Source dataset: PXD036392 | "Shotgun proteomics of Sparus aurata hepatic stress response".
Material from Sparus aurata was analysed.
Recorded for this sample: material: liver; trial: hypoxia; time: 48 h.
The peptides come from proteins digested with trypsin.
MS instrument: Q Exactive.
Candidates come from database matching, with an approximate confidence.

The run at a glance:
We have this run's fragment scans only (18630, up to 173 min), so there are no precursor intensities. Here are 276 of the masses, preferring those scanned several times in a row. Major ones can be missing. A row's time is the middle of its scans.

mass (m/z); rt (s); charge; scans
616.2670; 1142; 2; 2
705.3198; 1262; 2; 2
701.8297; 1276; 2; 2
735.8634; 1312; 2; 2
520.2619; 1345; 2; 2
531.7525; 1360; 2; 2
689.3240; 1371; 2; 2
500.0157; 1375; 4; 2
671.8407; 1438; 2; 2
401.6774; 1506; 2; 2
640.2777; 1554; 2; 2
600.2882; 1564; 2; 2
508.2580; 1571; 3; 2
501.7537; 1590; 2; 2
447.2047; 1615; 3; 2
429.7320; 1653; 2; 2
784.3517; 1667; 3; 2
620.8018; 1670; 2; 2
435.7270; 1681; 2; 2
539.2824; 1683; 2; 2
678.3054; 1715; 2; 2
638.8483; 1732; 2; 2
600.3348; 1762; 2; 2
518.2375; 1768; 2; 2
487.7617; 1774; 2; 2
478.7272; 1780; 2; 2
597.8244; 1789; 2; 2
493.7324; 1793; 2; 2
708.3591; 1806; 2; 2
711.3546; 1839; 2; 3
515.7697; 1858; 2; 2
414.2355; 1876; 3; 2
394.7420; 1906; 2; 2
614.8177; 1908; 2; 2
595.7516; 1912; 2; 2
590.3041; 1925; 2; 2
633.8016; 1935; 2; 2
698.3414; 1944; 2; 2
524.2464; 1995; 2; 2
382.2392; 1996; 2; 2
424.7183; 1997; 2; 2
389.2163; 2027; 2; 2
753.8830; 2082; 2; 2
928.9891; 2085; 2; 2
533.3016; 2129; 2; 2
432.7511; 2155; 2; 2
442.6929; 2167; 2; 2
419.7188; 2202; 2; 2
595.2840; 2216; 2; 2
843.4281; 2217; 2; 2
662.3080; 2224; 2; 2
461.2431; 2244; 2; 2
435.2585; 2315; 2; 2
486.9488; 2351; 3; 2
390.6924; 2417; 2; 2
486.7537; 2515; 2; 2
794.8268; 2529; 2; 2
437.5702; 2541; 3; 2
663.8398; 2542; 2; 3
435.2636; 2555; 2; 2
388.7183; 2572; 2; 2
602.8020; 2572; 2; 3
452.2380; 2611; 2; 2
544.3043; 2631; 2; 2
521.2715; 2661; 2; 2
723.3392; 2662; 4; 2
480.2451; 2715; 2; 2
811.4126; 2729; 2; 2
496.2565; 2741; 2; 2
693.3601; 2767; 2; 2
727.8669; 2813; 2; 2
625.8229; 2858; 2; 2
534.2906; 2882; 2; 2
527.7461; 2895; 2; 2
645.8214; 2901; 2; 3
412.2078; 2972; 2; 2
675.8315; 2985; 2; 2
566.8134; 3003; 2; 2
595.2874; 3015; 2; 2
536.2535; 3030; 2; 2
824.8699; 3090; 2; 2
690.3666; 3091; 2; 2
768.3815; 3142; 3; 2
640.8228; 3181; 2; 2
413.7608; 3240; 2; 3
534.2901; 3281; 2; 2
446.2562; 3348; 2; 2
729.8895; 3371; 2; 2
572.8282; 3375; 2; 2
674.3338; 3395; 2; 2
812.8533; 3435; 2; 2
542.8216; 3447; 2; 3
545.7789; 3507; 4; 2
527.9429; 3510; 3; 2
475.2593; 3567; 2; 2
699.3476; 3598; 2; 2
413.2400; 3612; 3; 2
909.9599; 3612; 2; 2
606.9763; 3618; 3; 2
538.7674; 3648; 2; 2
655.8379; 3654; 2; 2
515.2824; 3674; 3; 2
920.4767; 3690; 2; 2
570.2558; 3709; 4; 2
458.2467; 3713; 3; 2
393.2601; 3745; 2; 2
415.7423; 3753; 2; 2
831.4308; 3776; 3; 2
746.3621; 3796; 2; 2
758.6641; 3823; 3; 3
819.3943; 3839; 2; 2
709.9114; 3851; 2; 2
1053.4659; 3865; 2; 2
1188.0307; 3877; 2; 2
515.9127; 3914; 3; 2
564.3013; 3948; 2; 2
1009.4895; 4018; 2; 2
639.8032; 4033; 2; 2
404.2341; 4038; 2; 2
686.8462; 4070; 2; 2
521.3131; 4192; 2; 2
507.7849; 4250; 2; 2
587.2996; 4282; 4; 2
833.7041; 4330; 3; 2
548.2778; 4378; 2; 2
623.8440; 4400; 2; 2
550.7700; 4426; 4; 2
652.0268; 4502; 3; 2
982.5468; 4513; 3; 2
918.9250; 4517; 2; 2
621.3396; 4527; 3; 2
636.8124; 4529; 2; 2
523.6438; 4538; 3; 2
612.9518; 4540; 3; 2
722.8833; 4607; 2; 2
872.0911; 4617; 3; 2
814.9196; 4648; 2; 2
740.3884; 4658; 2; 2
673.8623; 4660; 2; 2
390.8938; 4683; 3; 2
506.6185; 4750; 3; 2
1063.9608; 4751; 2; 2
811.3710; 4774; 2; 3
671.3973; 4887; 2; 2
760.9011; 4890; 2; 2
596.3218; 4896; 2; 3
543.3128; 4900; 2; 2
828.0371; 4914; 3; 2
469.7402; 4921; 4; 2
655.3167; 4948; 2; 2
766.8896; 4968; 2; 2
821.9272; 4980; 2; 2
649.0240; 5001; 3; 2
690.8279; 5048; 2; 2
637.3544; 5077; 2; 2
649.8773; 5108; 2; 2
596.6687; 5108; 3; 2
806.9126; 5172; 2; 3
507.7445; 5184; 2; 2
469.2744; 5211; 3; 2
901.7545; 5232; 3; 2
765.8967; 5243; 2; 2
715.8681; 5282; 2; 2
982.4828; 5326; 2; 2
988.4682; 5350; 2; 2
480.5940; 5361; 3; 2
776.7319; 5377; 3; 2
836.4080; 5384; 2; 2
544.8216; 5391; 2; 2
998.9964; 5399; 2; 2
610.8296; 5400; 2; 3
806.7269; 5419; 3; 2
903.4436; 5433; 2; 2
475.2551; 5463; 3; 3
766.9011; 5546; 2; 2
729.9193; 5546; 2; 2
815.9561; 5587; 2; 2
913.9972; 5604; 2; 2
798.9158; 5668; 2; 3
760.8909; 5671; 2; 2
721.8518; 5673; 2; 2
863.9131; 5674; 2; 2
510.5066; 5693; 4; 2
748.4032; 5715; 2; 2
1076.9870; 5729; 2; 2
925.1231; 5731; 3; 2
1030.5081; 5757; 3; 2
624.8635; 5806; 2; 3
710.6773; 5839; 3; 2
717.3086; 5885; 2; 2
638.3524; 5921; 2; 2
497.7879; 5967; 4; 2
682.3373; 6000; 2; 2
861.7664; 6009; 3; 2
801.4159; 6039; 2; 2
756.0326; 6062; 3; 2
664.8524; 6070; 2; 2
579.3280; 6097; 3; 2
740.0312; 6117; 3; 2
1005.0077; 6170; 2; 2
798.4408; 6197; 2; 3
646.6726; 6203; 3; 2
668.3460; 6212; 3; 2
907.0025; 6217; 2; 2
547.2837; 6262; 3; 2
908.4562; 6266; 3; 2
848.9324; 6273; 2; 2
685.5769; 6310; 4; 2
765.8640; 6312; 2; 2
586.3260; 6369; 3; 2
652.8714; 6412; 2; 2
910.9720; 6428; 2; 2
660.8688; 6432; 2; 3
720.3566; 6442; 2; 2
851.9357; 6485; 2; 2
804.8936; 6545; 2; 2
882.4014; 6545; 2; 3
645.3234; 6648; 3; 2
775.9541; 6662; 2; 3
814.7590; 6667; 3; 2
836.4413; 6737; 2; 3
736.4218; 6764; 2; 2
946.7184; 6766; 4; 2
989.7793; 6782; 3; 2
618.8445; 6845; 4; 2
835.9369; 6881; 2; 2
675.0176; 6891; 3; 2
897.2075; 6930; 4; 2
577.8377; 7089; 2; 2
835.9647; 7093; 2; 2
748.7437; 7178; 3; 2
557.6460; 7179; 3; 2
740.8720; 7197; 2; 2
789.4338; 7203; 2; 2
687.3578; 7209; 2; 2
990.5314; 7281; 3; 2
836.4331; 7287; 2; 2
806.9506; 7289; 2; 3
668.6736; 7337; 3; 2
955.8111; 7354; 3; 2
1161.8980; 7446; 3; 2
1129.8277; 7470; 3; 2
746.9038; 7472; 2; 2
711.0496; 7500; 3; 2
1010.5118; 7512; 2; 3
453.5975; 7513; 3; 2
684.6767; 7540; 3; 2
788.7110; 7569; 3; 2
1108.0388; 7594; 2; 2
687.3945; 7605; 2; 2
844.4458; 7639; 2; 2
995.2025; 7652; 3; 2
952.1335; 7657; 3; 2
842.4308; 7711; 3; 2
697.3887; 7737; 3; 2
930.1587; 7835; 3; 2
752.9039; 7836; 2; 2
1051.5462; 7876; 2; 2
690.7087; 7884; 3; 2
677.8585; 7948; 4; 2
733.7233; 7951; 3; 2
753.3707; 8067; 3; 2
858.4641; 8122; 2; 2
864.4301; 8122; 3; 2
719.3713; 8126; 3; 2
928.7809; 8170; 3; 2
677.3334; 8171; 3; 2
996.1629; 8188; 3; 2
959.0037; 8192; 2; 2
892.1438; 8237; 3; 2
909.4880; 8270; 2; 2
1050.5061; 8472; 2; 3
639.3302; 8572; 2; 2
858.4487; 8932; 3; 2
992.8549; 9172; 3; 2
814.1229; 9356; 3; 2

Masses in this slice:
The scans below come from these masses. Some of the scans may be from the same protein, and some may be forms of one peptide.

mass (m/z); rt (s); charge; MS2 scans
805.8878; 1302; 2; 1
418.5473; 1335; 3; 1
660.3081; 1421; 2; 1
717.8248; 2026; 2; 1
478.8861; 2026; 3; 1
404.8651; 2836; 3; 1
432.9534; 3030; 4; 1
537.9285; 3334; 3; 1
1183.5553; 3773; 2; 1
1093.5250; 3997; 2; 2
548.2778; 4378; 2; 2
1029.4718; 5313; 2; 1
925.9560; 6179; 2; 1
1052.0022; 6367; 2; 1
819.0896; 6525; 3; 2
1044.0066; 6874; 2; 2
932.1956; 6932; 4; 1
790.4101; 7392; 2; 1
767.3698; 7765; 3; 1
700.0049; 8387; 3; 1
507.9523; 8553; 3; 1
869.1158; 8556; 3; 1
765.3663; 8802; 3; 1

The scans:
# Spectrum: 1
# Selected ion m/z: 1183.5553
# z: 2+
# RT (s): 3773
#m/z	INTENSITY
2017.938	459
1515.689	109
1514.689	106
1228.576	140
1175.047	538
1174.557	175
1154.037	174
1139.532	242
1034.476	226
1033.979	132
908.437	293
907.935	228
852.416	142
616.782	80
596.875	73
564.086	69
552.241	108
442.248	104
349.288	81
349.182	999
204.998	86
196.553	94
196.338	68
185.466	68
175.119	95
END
Peak labels: 175.119 [y1 +R]; 349.182 [y3 +SS]; 852.416 [y7]; 1139.532 [y10 +GTE]; 907.935 [y15++]; 1033.979 [y17++ +HD]; 552.241 [b5]; 1514.689 [b13]; 2017.938 [b17]; 1174.557 [prec-H2O++]; 1175.047 [prec-NH3++]; 908.437 [y15++ isotope]; 1034.476 [y17++ isotope]; 1515.689 [b13 isotope]
First choice: LGEHDIYRNEGTEQFIDSSR (confidence 0.90)

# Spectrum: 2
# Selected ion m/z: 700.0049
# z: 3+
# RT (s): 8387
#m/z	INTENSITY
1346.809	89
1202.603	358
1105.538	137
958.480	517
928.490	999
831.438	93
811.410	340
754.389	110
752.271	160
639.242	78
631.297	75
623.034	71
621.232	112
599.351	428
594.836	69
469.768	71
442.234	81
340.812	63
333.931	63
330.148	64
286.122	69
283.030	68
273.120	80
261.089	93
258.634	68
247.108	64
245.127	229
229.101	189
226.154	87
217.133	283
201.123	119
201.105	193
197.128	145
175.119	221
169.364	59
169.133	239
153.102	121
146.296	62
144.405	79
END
Peak labels: 175.119 [y1 +R]; 599.351 [y5]; 831.438 [y7 +MT]; 928.490 [y8 +P]; 261.089 [b2 +EM]; 639.242 [b5 +YTN]; 273.120 [y2-NH3]; 621.232 [b5-H2O]; 752.271 [b6-H2O]; 330.148 [PMT internal]
First choice: EMYTNMSSLIPMTPVIDR (confidence 0.90)

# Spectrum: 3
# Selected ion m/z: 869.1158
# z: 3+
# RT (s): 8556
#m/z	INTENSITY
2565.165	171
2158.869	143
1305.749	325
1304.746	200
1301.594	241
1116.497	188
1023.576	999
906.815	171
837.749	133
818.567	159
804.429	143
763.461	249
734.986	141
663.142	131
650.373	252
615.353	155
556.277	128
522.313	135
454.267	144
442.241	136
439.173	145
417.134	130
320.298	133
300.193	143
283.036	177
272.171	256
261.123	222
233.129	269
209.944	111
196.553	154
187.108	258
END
Peak labels: 272.171 [y2 +PR]; 522.313 [y4 +IH]; 650.373 [y5 +Q]; 763.461 [y6 +I]; 1023.576 [y8 +PY]; 1304.746 [y11 +PAL]; 187.108 [b2 +SV]; 300.193 [b3 +I]; 1301.594 [b10]; 233.129 [PY-CO internal]; 261.123 [PY internal]; 439.173 [HWD internal]; 615.353 [PYIQI internal]
First choice: SVIYDWVHWDPALPYIQIHPR (confidence 0.90)

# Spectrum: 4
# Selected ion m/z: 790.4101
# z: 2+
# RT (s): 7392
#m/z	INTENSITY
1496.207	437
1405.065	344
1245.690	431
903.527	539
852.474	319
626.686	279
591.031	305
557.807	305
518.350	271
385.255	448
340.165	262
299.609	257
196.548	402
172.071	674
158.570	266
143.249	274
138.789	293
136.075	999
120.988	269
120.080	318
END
Peak labels: 172.071 [b2 +NG]; 1245.690 [b11]; 136.075 [Imm-Y]
First choice: NGYVKTC[Carbamidomethyl]VIPLC[Carbamidomethyl]R (confidence 0.60)

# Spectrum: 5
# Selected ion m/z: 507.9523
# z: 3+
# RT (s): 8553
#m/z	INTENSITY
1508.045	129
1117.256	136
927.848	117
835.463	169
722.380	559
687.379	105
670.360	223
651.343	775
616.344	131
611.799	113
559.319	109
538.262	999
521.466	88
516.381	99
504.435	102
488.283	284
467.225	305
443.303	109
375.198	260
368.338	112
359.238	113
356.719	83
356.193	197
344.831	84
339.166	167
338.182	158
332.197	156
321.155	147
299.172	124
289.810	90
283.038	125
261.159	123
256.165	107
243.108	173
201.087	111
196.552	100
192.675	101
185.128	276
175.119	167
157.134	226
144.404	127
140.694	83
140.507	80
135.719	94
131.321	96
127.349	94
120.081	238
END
Peak labels: no ion series assigned
First choice: unknown

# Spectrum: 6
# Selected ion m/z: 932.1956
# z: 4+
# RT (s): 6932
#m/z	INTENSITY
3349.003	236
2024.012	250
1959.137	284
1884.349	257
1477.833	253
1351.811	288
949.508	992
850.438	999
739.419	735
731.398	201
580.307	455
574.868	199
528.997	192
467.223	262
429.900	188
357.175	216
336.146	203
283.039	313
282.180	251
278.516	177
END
Peak labels: 467.223 [y3 +YER]; 580.307 [y4 +L]; 850.438 [y7 +GNV]; 949.508 [y8 +V]; 357.175 [b3 +LNE]
First choice: LNELNDEQYQIVHQHEEQAANC[Carbamidomethyl]IVGNVLYER (confidence 0.60)

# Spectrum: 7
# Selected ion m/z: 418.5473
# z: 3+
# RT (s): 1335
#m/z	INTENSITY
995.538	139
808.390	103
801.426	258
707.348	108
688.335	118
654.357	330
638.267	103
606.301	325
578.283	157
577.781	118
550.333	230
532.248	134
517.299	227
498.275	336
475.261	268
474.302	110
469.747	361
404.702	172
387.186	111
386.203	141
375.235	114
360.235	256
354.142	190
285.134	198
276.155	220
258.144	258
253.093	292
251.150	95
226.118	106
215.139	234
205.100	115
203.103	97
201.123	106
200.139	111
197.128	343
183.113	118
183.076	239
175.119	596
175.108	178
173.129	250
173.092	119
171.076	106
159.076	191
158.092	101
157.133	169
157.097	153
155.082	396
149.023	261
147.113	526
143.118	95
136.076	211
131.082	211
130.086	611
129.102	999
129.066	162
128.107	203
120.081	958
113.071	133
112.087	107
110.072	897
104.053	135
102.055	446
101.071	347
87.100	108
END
Peak labels: 147.113 [y1 +K]; 276.155 [y2 +E]; 517.299 [y4 +LQ]; 654.357 [y5 +H]; 801.426 [y6 +F]; 469.747 [y7++ +H]; 577.781 [y9++ +TD]; 201.123 [b2 +VT]; 129.102 [y1-H2O]; 130.086 [y1-NH3]; 258.144 [y2-H2O]; 386.203 [y3-H2O]; 387.186 [y3-NH3]; 183.113 [b2-H2O]; 173.129 [a2]; 354.142 [TDH internal]; 101.071 [Imm-Q]; 102.055 [Imm-E]; 110.072 [Imm-H]; 120.081 [Imm-F]; 578.283 [y9++ isotope]
First choice: VTDHFHLQEK (confidence 0.99)

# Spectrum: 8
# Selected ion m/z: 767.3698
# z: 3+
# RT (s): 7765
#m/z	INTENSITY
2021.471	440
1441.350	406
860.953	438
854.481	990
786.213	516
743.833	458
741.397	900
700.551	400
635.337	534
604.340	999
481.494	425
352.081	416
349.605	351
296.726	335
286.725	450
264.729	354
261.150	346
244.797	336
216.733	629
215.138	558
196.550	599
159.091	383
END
Peak labels: 604.340 [y5]; 741.397 [y6 +H]; 854.481 [y7 +I]; 635.337 [y11++]; 215.138 [a2]; 159.091 [Imm-W]
First choice: ELKDEDWDMGNIIHTLTNR (confidence 0.60)

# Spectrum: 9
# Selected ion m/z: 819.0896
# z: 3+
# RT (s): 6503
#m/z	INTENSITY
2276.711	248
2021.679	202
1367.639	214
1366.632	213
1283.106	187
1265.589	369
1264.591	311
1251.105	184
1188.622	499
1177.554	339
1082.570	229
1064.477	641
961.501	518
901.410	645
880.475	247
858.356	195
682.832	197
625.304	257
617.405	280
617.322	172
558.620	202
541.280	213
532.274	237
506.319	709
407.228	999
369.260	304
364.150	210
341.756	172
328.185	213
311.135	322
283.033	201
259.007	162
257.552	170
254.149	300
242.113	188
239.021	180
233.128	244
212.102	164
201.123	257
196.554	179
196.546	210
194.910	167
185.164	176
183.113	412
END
Peak labels: 617.405 [y5]; 961.501 [y8 +DND]; 1188.622 [y10 +NI]; 369.260 [b3 +VIR]; 506.319 [b4 +H]; 880.475 [b7 +PNY]; 541.280 [b9++ +NS]; 532.274 [b9-H2O++]; 682.832 [b11-NH3++]; 185.164 [a2]
First choice: VIRHPNYNSWNIDNDIMLIK (confidence 0.90)

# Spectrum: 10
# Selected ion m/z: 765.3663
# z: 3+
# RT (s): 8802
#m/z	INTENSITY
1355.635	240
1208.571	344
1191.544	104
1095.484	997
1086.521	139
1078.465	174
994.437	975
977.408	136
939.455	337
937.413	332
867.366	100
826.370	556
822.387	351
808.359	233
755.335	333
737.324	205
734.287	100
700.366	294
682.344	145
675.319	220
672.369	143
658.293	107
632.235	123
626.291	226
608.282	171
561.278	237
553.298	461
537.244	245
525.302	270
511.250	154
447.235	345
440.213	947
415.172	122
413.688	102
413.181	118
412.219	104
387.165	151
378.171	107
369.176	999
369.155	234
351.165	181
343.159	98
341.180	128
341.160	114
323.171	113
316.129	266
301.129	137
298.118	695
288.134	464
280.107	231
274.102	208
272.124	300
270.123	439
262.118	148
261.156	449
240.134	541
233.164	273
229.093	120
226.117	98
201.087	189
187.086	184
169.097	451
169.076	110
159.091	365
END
Peak labels: 261.156 [y2 +NK]; 447.235 [y3 +W]; 561.278 [y4 +N]; 675.319 [y5 +N]; 822.387 [y6 +F]; 937.413 [y7 +D]; 994.437 [y8 +G]; 1095.484 [y9 +T]; 1208.571 [y10 +L]; 1355.635 [y11 +F]; 316.129 [b2 +EW]; 387.165 [b3 +A]; 626.291 [b6 +PAA]; 755.335 [b7 +E]; 826.370 [b8 +A]; 939.455 [b9 +L]; 1086.521 [b10 +F]; 658.293 [y5-NH3]; 977.408 [y8-NH3]; 1078.465 [y9-NH3]; 1191.544 [y10-NH3]; 298.118 [b2-H2O]; 369.155 [b3-H2O]; 537.244 [b5-H2O]; 608.282 [b6-H2O]; 737.324 [b7-H2O]; 808.359 [b8-H2O]; 288.134 [a2]; 169.097 [AP internal]; 201.087 [AE internal]; 229.093 [NN internal]; 240.134 [APA internal]; 262.118 [FN internal]; 272.124 [AAE internal]; 274.102 [TGD internal]; 301.129 [NW internal]; 343.159 [AAEA internal]; 369.176 [PAAE internal]; 415.172 [NNW internal]; 440.213 [PAAEA internal]; 553.298 [PAAEAL internal]; 159.091 [Imm-W]
First choice: EWAPAAEALFLTGDFNNWNK (confidence 0.99)

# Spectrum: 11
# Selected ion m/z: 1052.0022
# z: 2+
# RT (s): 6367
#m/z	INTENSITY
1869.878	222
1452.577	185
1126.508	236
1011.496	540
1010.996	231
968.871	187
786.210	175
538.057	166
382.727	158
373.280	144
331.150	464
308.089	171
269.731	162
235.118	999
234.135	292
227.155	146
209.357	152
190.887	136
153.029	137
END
Peak labels: 373.280 [y3 +LIK]; 235.118 [b2 +HP]; 1126.508 [b9]; 331.150 [b3-H2O]; 1452.577 [b12-H2O]
First choice: HPNYNSWNIDNDIM[Oxidation]LIK (confidence 0.60)

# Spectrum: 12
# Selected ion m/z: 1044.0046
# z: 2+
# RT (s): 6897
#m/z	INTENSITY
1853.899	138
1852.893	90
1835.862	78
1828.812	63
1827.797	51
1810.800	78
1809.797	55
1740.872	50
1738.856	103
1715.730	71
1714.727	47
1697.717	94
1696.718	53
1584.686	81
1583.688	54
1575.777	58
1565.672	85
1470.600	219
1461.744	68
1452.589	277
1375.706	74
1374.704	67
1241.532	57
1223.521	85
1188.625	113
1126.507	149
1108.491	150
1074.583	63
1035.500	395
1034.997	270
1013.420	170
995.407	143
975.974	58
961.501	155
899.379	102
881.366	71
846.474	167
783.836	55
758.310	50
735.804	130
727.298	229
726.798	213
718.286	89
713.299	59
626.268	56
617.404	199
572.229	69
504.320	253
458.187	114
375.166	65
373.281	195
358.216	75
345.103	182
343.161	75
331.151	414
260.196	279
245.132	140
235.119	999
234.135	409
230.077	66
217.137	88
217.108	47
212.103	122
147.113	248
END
Against scan 9, this peptide measures about 368.25 Da lighter. Shared peaks include that scan's y5, y8 and y10.
Peak labels: 147.113 [y1 +K]; 260.196 [y2 +I]; 373.281 [y3 +L]; 504.320 [y4 +M]; 617.404 [y5 +I]; 846.474 [y7 +ND]; 961.501 [y8 +D]; 1074.583 [y9 +I]; 1188.625 [y10 +N]; 1374.704 [y11 +W]; 1461.744 [y12 +S]; 1575.777 [y13 +N]; 1738.856 [y14 +Y]; 1852.893 [y15 +N]; 235.119 [b2 +HP]; 626.268 [b5 +NYN]; 713.299 [b6 +S]; 899.379 [b7 +W]; 1013.420 [b8 +N]; 1126.507 [b9 +I]; 1241.532 [b10 +D]; 1470.600 [b12 +ND]; 735.804 [b12++]; 1583.688 [b13 +I]; 1714.727 [b14 +M]; 1827.797 [b15 +L]; 1835.862 [y15-NH3]; 217.108 [b2-H2O]; 331.151 [b3-H2O]; 881.366 [b7-H2O]; 995.407 [b8-H2O]; 1108.491 [b9-H2O]; 1223.521 [b10-H2O]; 1452.589 [b12-H2O]; 726.798 [b12-H2O++]; 727.298 [b12-NH3++]; 1565.672 [b13-H2O]; 783.836 [b13-NH3++]; 1696.718 [b14-H2O]; 1809.797 [b15-H2O]; 1034.997 [prec-H2O++]; 212.103 [PN internal]; 217.137 [IM-CO internal]; 230.077 [DN internal]; 245.132 [IM internal]; 343.161 [NID internal]; 345.103 [DND internal]; 358.216 [IML internal]; 375.166 [PNY internal]; 458.187 [IDND internal]; 1035.500 [prec-H2O++ isotope]; 1375.706 [y11 isotope]; 1584.686 [b13 isotope]; 1697.717 [b14-H2O isotope]; 1715.730 [b14 isotope]; 1810.800 [b15-H2O isotope]; 1828.812 [b15 isotope]; 1853.899 [y15 isotope]
First choice: HPNYNSWNIDNDIMLIK (confidence 0.99)

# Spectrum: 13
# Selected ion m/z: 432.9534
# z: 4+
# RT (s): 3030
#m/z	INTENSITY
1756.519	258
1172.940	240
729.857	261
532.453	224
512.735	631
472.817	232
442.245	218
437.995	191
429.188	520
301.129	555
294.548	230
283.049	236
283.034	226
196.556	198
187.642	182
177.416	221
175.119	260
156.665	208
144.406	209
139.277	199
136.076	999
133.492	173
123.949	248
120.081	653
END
Peak labels: 175.119 [y1 +R]; 512.735 [y8++]; 301.129 [b2 +YH]; 429.188 [b3 +Q]; 120.081 [Imm-F]; 136.076 [Imm-Y]
First choice: YHQLYAFDRDMNR (confidence 0.90)

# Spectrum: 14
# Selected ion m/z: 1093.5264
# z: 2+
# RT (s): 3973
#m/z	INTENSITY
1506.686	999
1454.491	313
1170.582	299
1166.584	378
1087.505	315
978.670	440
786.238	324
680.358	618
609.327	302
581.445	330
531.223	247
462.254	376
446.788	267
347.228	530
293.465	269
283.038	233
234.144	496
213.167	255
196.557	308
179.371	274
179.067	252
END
Peak labels: 234.144 [y2 +SK]; 347.228 [y3 +I]; 462.254 [y4 +D]; 609.327 [y5 +F]; 680.358 [y6 +A]; 1170.582 [y10]; 1087.505 [b10]; 1506.686 [b13 +YQQ]
First choice: KDTVDNSQQAYQQAFDISK (confidence 0.90)

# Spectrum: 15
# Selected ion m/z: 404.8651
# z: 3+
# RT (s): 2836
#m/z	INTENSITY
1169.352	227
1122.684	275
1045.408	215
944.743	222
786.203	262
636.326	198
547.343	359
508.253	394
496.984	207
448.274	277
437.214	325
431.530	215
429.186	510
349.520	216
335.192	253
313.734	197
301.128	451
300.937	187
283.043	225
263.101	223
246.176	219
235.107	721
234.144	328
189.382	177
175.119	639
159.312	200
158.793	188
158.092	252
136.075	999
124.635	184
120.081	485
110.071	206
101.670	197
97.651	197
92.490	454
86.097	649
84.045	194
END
Against scan 13, the neutral mass is about 516.21 Da lighter. Shared peaks include scan 13's b2, b3 and y1.
Peak labels: 175.119 [y1 +R]; 437.214 [y3 +FD]; 508.253 [y4 +A]; 301.128 [b2 +YH]; 429.186 [b3 +Q]; 158.092 [y1-NH3]; 235.107 [YA internal]; 263.101 [FD internal]; 84.045 [Imm-Q-NH3]; 86.097 [Imm-L/I]; 110.071 [Imm-H]; 120.081 [Imm-F]; 136.075 [Imm-Y]
First choice: YHQLYAFDR (confidence 0.99)

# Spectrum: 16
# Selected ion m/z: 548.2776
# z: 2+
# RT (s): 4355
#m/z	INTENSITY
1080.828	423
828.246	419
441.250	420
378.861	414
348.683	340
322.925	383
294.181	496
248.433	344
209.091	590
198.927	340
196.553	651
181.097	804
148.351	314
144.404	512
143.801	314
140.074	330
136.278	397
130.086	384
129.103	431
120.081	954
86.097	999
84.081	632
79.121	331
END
Peak labels: 294.181 [y2 +FK]; 441.250 [y3 +F]; 129.103 [y1-H2O]; 130.086 [y1-NH3]; 209.091 [b2-NH3]; 84.081 [Imm-K-NH3]; 86.097 [Imm-L/I]; 120.081 [Imm-F]
First choice: QPDNSLFFK (confidence 0.90)

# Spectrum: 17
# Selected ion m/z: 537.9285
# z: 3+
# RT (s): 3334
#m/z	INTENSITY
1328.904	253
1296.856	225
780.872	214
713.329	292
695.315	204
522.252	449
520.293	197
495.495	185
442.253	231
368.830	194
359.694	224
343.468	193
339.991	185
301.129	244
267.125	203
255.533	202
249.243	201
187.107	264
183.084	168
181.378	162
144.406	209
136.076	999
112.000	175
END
Peak labels: 522.252 [y4]; 359.694 [y6++ +PV]; 301.129 [b2 +HY]; 713.329 [b6-H2O]; 136.076 [Imm-Y]
First choice: HYETVTYPVPYDK (confidence 0.90)

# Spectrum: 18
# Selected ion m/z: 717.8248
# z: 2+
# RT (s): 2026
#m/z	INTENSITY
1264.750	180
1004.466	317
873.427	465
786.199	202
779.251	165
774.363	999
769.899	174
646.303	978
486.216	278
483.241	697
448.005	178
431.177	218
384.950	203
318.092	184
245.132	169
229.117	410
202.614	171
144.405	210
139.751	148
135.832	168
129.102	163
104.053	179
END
Peak labels: 483.241 [y5]; 646.303 [y6 +Y]; 774.363 [y7 +Q]; 873.427 [y8 +V]; 1004.466 [y9 +M]; 229.117 [b2 +LD]; 431.177 [b4 +SD]; 318.092 [DSD internal]; 104.053 [Imm-M]
First choice: LDSDMVQYGGHGR (confidence 0.99)

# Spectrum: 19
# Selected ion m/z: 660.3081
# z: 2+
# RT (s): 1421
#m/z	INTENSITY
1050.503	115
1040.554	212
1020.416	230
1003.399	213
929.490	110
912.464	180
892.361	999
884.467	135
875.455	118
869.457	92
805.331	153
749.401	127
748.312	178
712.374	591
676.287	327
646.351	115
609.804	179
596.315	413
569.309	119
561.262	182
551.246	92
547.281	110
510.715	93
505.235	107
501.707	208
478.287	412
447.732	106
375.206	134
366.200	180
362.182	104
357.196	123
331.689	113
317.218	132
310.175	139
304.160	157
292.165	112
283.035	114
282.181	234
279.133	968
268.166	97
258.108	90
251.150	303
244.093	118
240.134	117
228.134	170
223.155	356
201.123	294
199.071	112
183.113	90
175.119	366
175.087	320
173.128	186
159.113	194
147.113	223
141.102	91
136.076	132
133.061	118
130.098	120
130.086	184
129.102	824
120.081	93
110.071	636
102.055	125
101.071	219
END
Peak labels: 175.119 [y1 +R]; 304.160 [y2 +E]; 561.262 [y4 +QE]; 676.287 [y5 +D]; 805.331 [y6 +E]; 892.361 [y7 +S]; 1020.416 [y8 +Q]; 510.715 [y8++]; 201.123 [b2 +LS]; 1003.399 [y8-NH3]; 501.707 [y8-H2O++]; 551.246 [y9-H2O++]; 183.113 [b2-H2O]; 282.181 [b3-H2O]; 173.128 [a2]; 101.071 [Imm-Q]; 102.055 [Imm-E]
First choice: LSVQSEDQEER (confidence 0.99)

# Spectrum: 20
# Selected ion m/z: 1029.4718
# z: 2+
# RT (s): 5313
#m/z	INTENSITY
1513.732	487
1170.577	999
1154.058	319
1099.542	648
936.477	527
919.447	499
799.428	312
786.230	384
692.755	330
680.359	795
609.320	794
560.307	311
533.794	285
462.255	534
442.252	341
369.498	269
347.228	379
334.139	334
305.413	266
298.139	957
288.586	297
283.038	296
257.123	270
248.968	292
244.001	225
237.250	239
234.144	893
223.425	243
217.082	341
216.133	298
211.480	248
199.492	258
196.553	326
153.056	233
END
Compared with scan 14, this peptide measures about 128.11 Da lighter. Shared peaks include that scan's y2, y3, y4, y5, y6 and y10.
Peak labels: 234.144 [y2 +SK]; 347.228 [y3 +I]; 462.255 [y4 +D]; 609.320 [y5 +F]; 680.359 [y6 +A]; 936.477 [y8 +QQ]; 1099.542 [y9 +Y]; 1170.577 [y10 +A]; 1513.732 [y13 +SQQ]; 217.082 [b2 +DT]; 216.133 [y2-H2O]; 919.447 [y8-NH3]; 298.139 [b3-H2O]; 257.123 [QQ internal]; 334.139 [AFD internal]
First choice: DTVDNSQQAYQQAFDISK (confidence 0.99)

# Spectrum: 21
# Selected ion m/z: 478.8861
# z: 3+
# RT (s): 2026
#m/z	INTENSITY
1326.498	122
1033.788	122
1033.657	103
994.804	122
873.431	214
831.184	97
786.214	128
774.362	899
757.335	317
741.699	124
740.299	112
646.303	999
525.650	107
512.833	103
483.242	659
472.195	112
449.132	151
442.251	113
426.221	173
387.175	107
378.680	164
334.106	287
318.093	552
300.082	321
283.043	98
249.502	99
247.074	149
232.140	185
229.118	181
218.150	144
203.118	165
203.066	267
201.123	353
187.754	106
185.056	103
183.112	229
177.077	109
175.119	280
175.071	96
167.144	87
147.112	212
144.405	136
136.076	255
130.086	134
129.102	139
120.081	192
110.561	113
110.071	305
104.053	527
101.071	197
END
Same neutral mass as scan 18, in a different charge state and at about the same time. Recurring here: that scan's b2, y5, y6, y7 and y8.
Peak labels: 175.119 [y1 +R]; 232.140 [y2 +G]; 426.221 [y4 +GH]; 483.242 [y5 +G]; 646.303 [y6 +Y]; 774.362 [y7 +Q]; 873.431 [y8 +V]; 229.118 [b2 +LD]; 757.335 [y7-NH3]; 201.123 [a2]; 175.071 [DS-CO internal]; 185.056 [DS-H2O internal]; 203.066 [DS internal]; 247.074 [DM internal]; 300.082 [DSD-H2O internal]; 318.093 [DSD internal]; 334.106 [SDM internal]; 449.132 [DSDM internal]; 101.071 [Imm-Q]; 104.053 [Imm-M]; 110.071 [Imm-H]; 136.076 [Imm-Y]
First choice: LDSDMVQYGGHGR (confidence 0.99)

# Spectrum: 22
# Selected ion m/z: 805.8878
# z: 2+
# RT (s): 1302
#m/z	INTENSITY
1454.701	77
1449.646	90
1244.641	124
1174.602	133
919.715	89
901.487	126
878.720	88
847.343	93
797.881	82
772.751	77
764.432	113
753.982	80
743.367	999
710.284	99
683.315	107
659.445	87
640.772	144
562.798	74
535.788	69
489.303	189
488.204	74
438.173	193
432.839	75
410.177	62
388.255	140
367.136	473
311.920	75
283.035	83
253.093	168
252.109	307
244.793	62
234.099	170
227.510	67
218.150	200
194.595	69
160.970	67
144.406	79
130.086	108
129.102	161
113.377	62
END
Peak labels: 218.150 [y2 +AK]; 388.255 [y4 +GI]; 489.303 [y5 +T]; 764.432 [y7 +QF]; 901.487 [y8 +H]; 1244.641 [y12]; 252.109 [b3 +GGH]; 367.136 [b4 +D]; 438.173 [b5 +A]; 710.284 [b8 +GSQ]; 847.343 [b9 +H]; 488.204 [b10++ +Q]; 640.772 [b13++ +FTG]; 129.102 [y1-H2O]; 130.086 [y1-NH3]; 234.099 [b3-H2O]; 410.177 [a5]; 253.093 [HD internal]
First choice: GGHDAGSQHQFTGIAK (confidence 0.99)

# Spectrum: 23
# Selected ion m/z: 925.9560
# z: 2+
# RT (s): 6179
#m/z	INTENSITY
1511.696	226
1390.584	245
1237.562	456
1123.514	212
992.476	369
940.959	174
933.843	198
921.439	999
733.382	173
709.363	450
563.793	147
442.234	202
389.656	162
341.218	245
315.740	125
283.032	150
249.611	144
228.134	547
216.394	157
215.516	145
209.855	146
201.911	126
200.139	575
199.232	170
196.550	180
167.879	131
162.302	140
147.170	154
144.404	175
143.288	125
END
Peak labels: 709.363 [y6]; 921.439 [y8 +PD]; 992.476 [y9 +A]; 1123.514 [y10 +M]; 1237.562 [y11 +N]; 228.134 [b2 +NI]; 341.218 [b3 +L]; 200.139 [a2]
First choice: NILSSVNMAPDAQFSTR (confidence 0.90)

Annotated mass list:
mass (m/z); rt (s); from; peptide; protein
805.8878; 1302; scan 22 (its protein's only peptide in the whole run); GGHDAGSQHQFTGIAK; atp5md (rests on one peptide)
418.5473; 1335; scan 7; VTDHFHLQEK; mylk5
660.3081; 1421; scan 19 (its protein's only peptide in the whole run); LSVQSEDQEER; CLPB (rests on one peptide)
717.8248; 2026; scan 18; LDSDMVQYGGHGR; GBE1
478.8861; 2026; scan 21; LDSDMVQYGGHGR; GBE1
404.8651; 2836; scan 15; YHQLYAFDR; GBE1
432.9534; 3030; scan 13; YHQLYAFDRDMNR; GBE1
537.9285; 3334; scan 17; HYETVTYPVPYDK; glucuronosyltransferase (A0A671YTP2)
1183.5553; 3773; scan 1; LGEHDIYRNEGTEQFIDSSR; a variant or close relative of trypsin (A0A671WLF8)
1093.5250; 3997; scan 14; KDTVDNSQQAYQQAFDISK; YWHAB
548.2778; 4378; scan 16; QPDNSLFFK; GBE1
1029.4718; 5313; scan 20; DTVDNSQQAYQQAFDISK; YWHAB
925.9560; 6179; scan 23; NILSSVNMAPDAQFSTR; GANAB
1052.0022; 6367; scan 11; HPNYNSWNIDNDIM[Oxidation]LIK (uncertain); trypsin (A0A671WLF8), if the peptide is right
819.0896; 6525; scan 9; VIRHPNYNSWNIDNDIMLIK; trypsin (A0A671WLF8)
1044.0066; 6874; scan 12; HPNYNSWNIDNDIMLIK; trypsin (A0A671WLF8)
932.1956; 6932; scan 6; LNELNDEQYQIVHQHEEQAANC[Carbamidomethyl]IVGNVLYER (uncertain); AGL, if the peptide is right
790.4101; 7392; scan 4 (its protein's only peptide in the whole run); NGYVKTC[Carbamidomethyl]VIPLC[Carbamidomethyl]R (uncertain); PDE3A, if the peptide is right (rests on one peptide)
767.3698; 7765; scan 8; ELKDEDWDMGNIIHTLTNR (uncertain); GBE1, if the peptide is right
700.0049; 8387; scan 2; EMYTNMSSLIPMTPVIDR; GBE1
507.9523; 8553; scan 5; unknown; -
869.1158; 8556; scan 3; SVIYDWVHWDPALPYIQIHPR; GBE1
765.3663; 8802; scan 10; EWAPAAEALFLTGDFNNWNK; GBE1

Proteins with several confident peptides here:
- Scans 1, 9 and 12: 3 peptides of trypsin (LOC115566653, A0A671WLF8) or of its close relatives. Scan 11 may belong here too.
- Scans 2, 3, 10, 13, 15, 16, 18 and 21: 7 peptides of 1,4-alpha-glucan branching enzyme (GBE1, A0A671V463). These scans cover residues 66-94, 155-175, 483-500, 562-574 and 635-647 of its 689 residues. Scan 8 may belong here too.
- Scans 14 and 20: 2 peptides of Tyrosine 3-monooxygenase/tryptophan 5-monooxygenase activation protein beta (YWHAB, A0A671XKB9). These scans cover residues 139-157 of its 244 residues.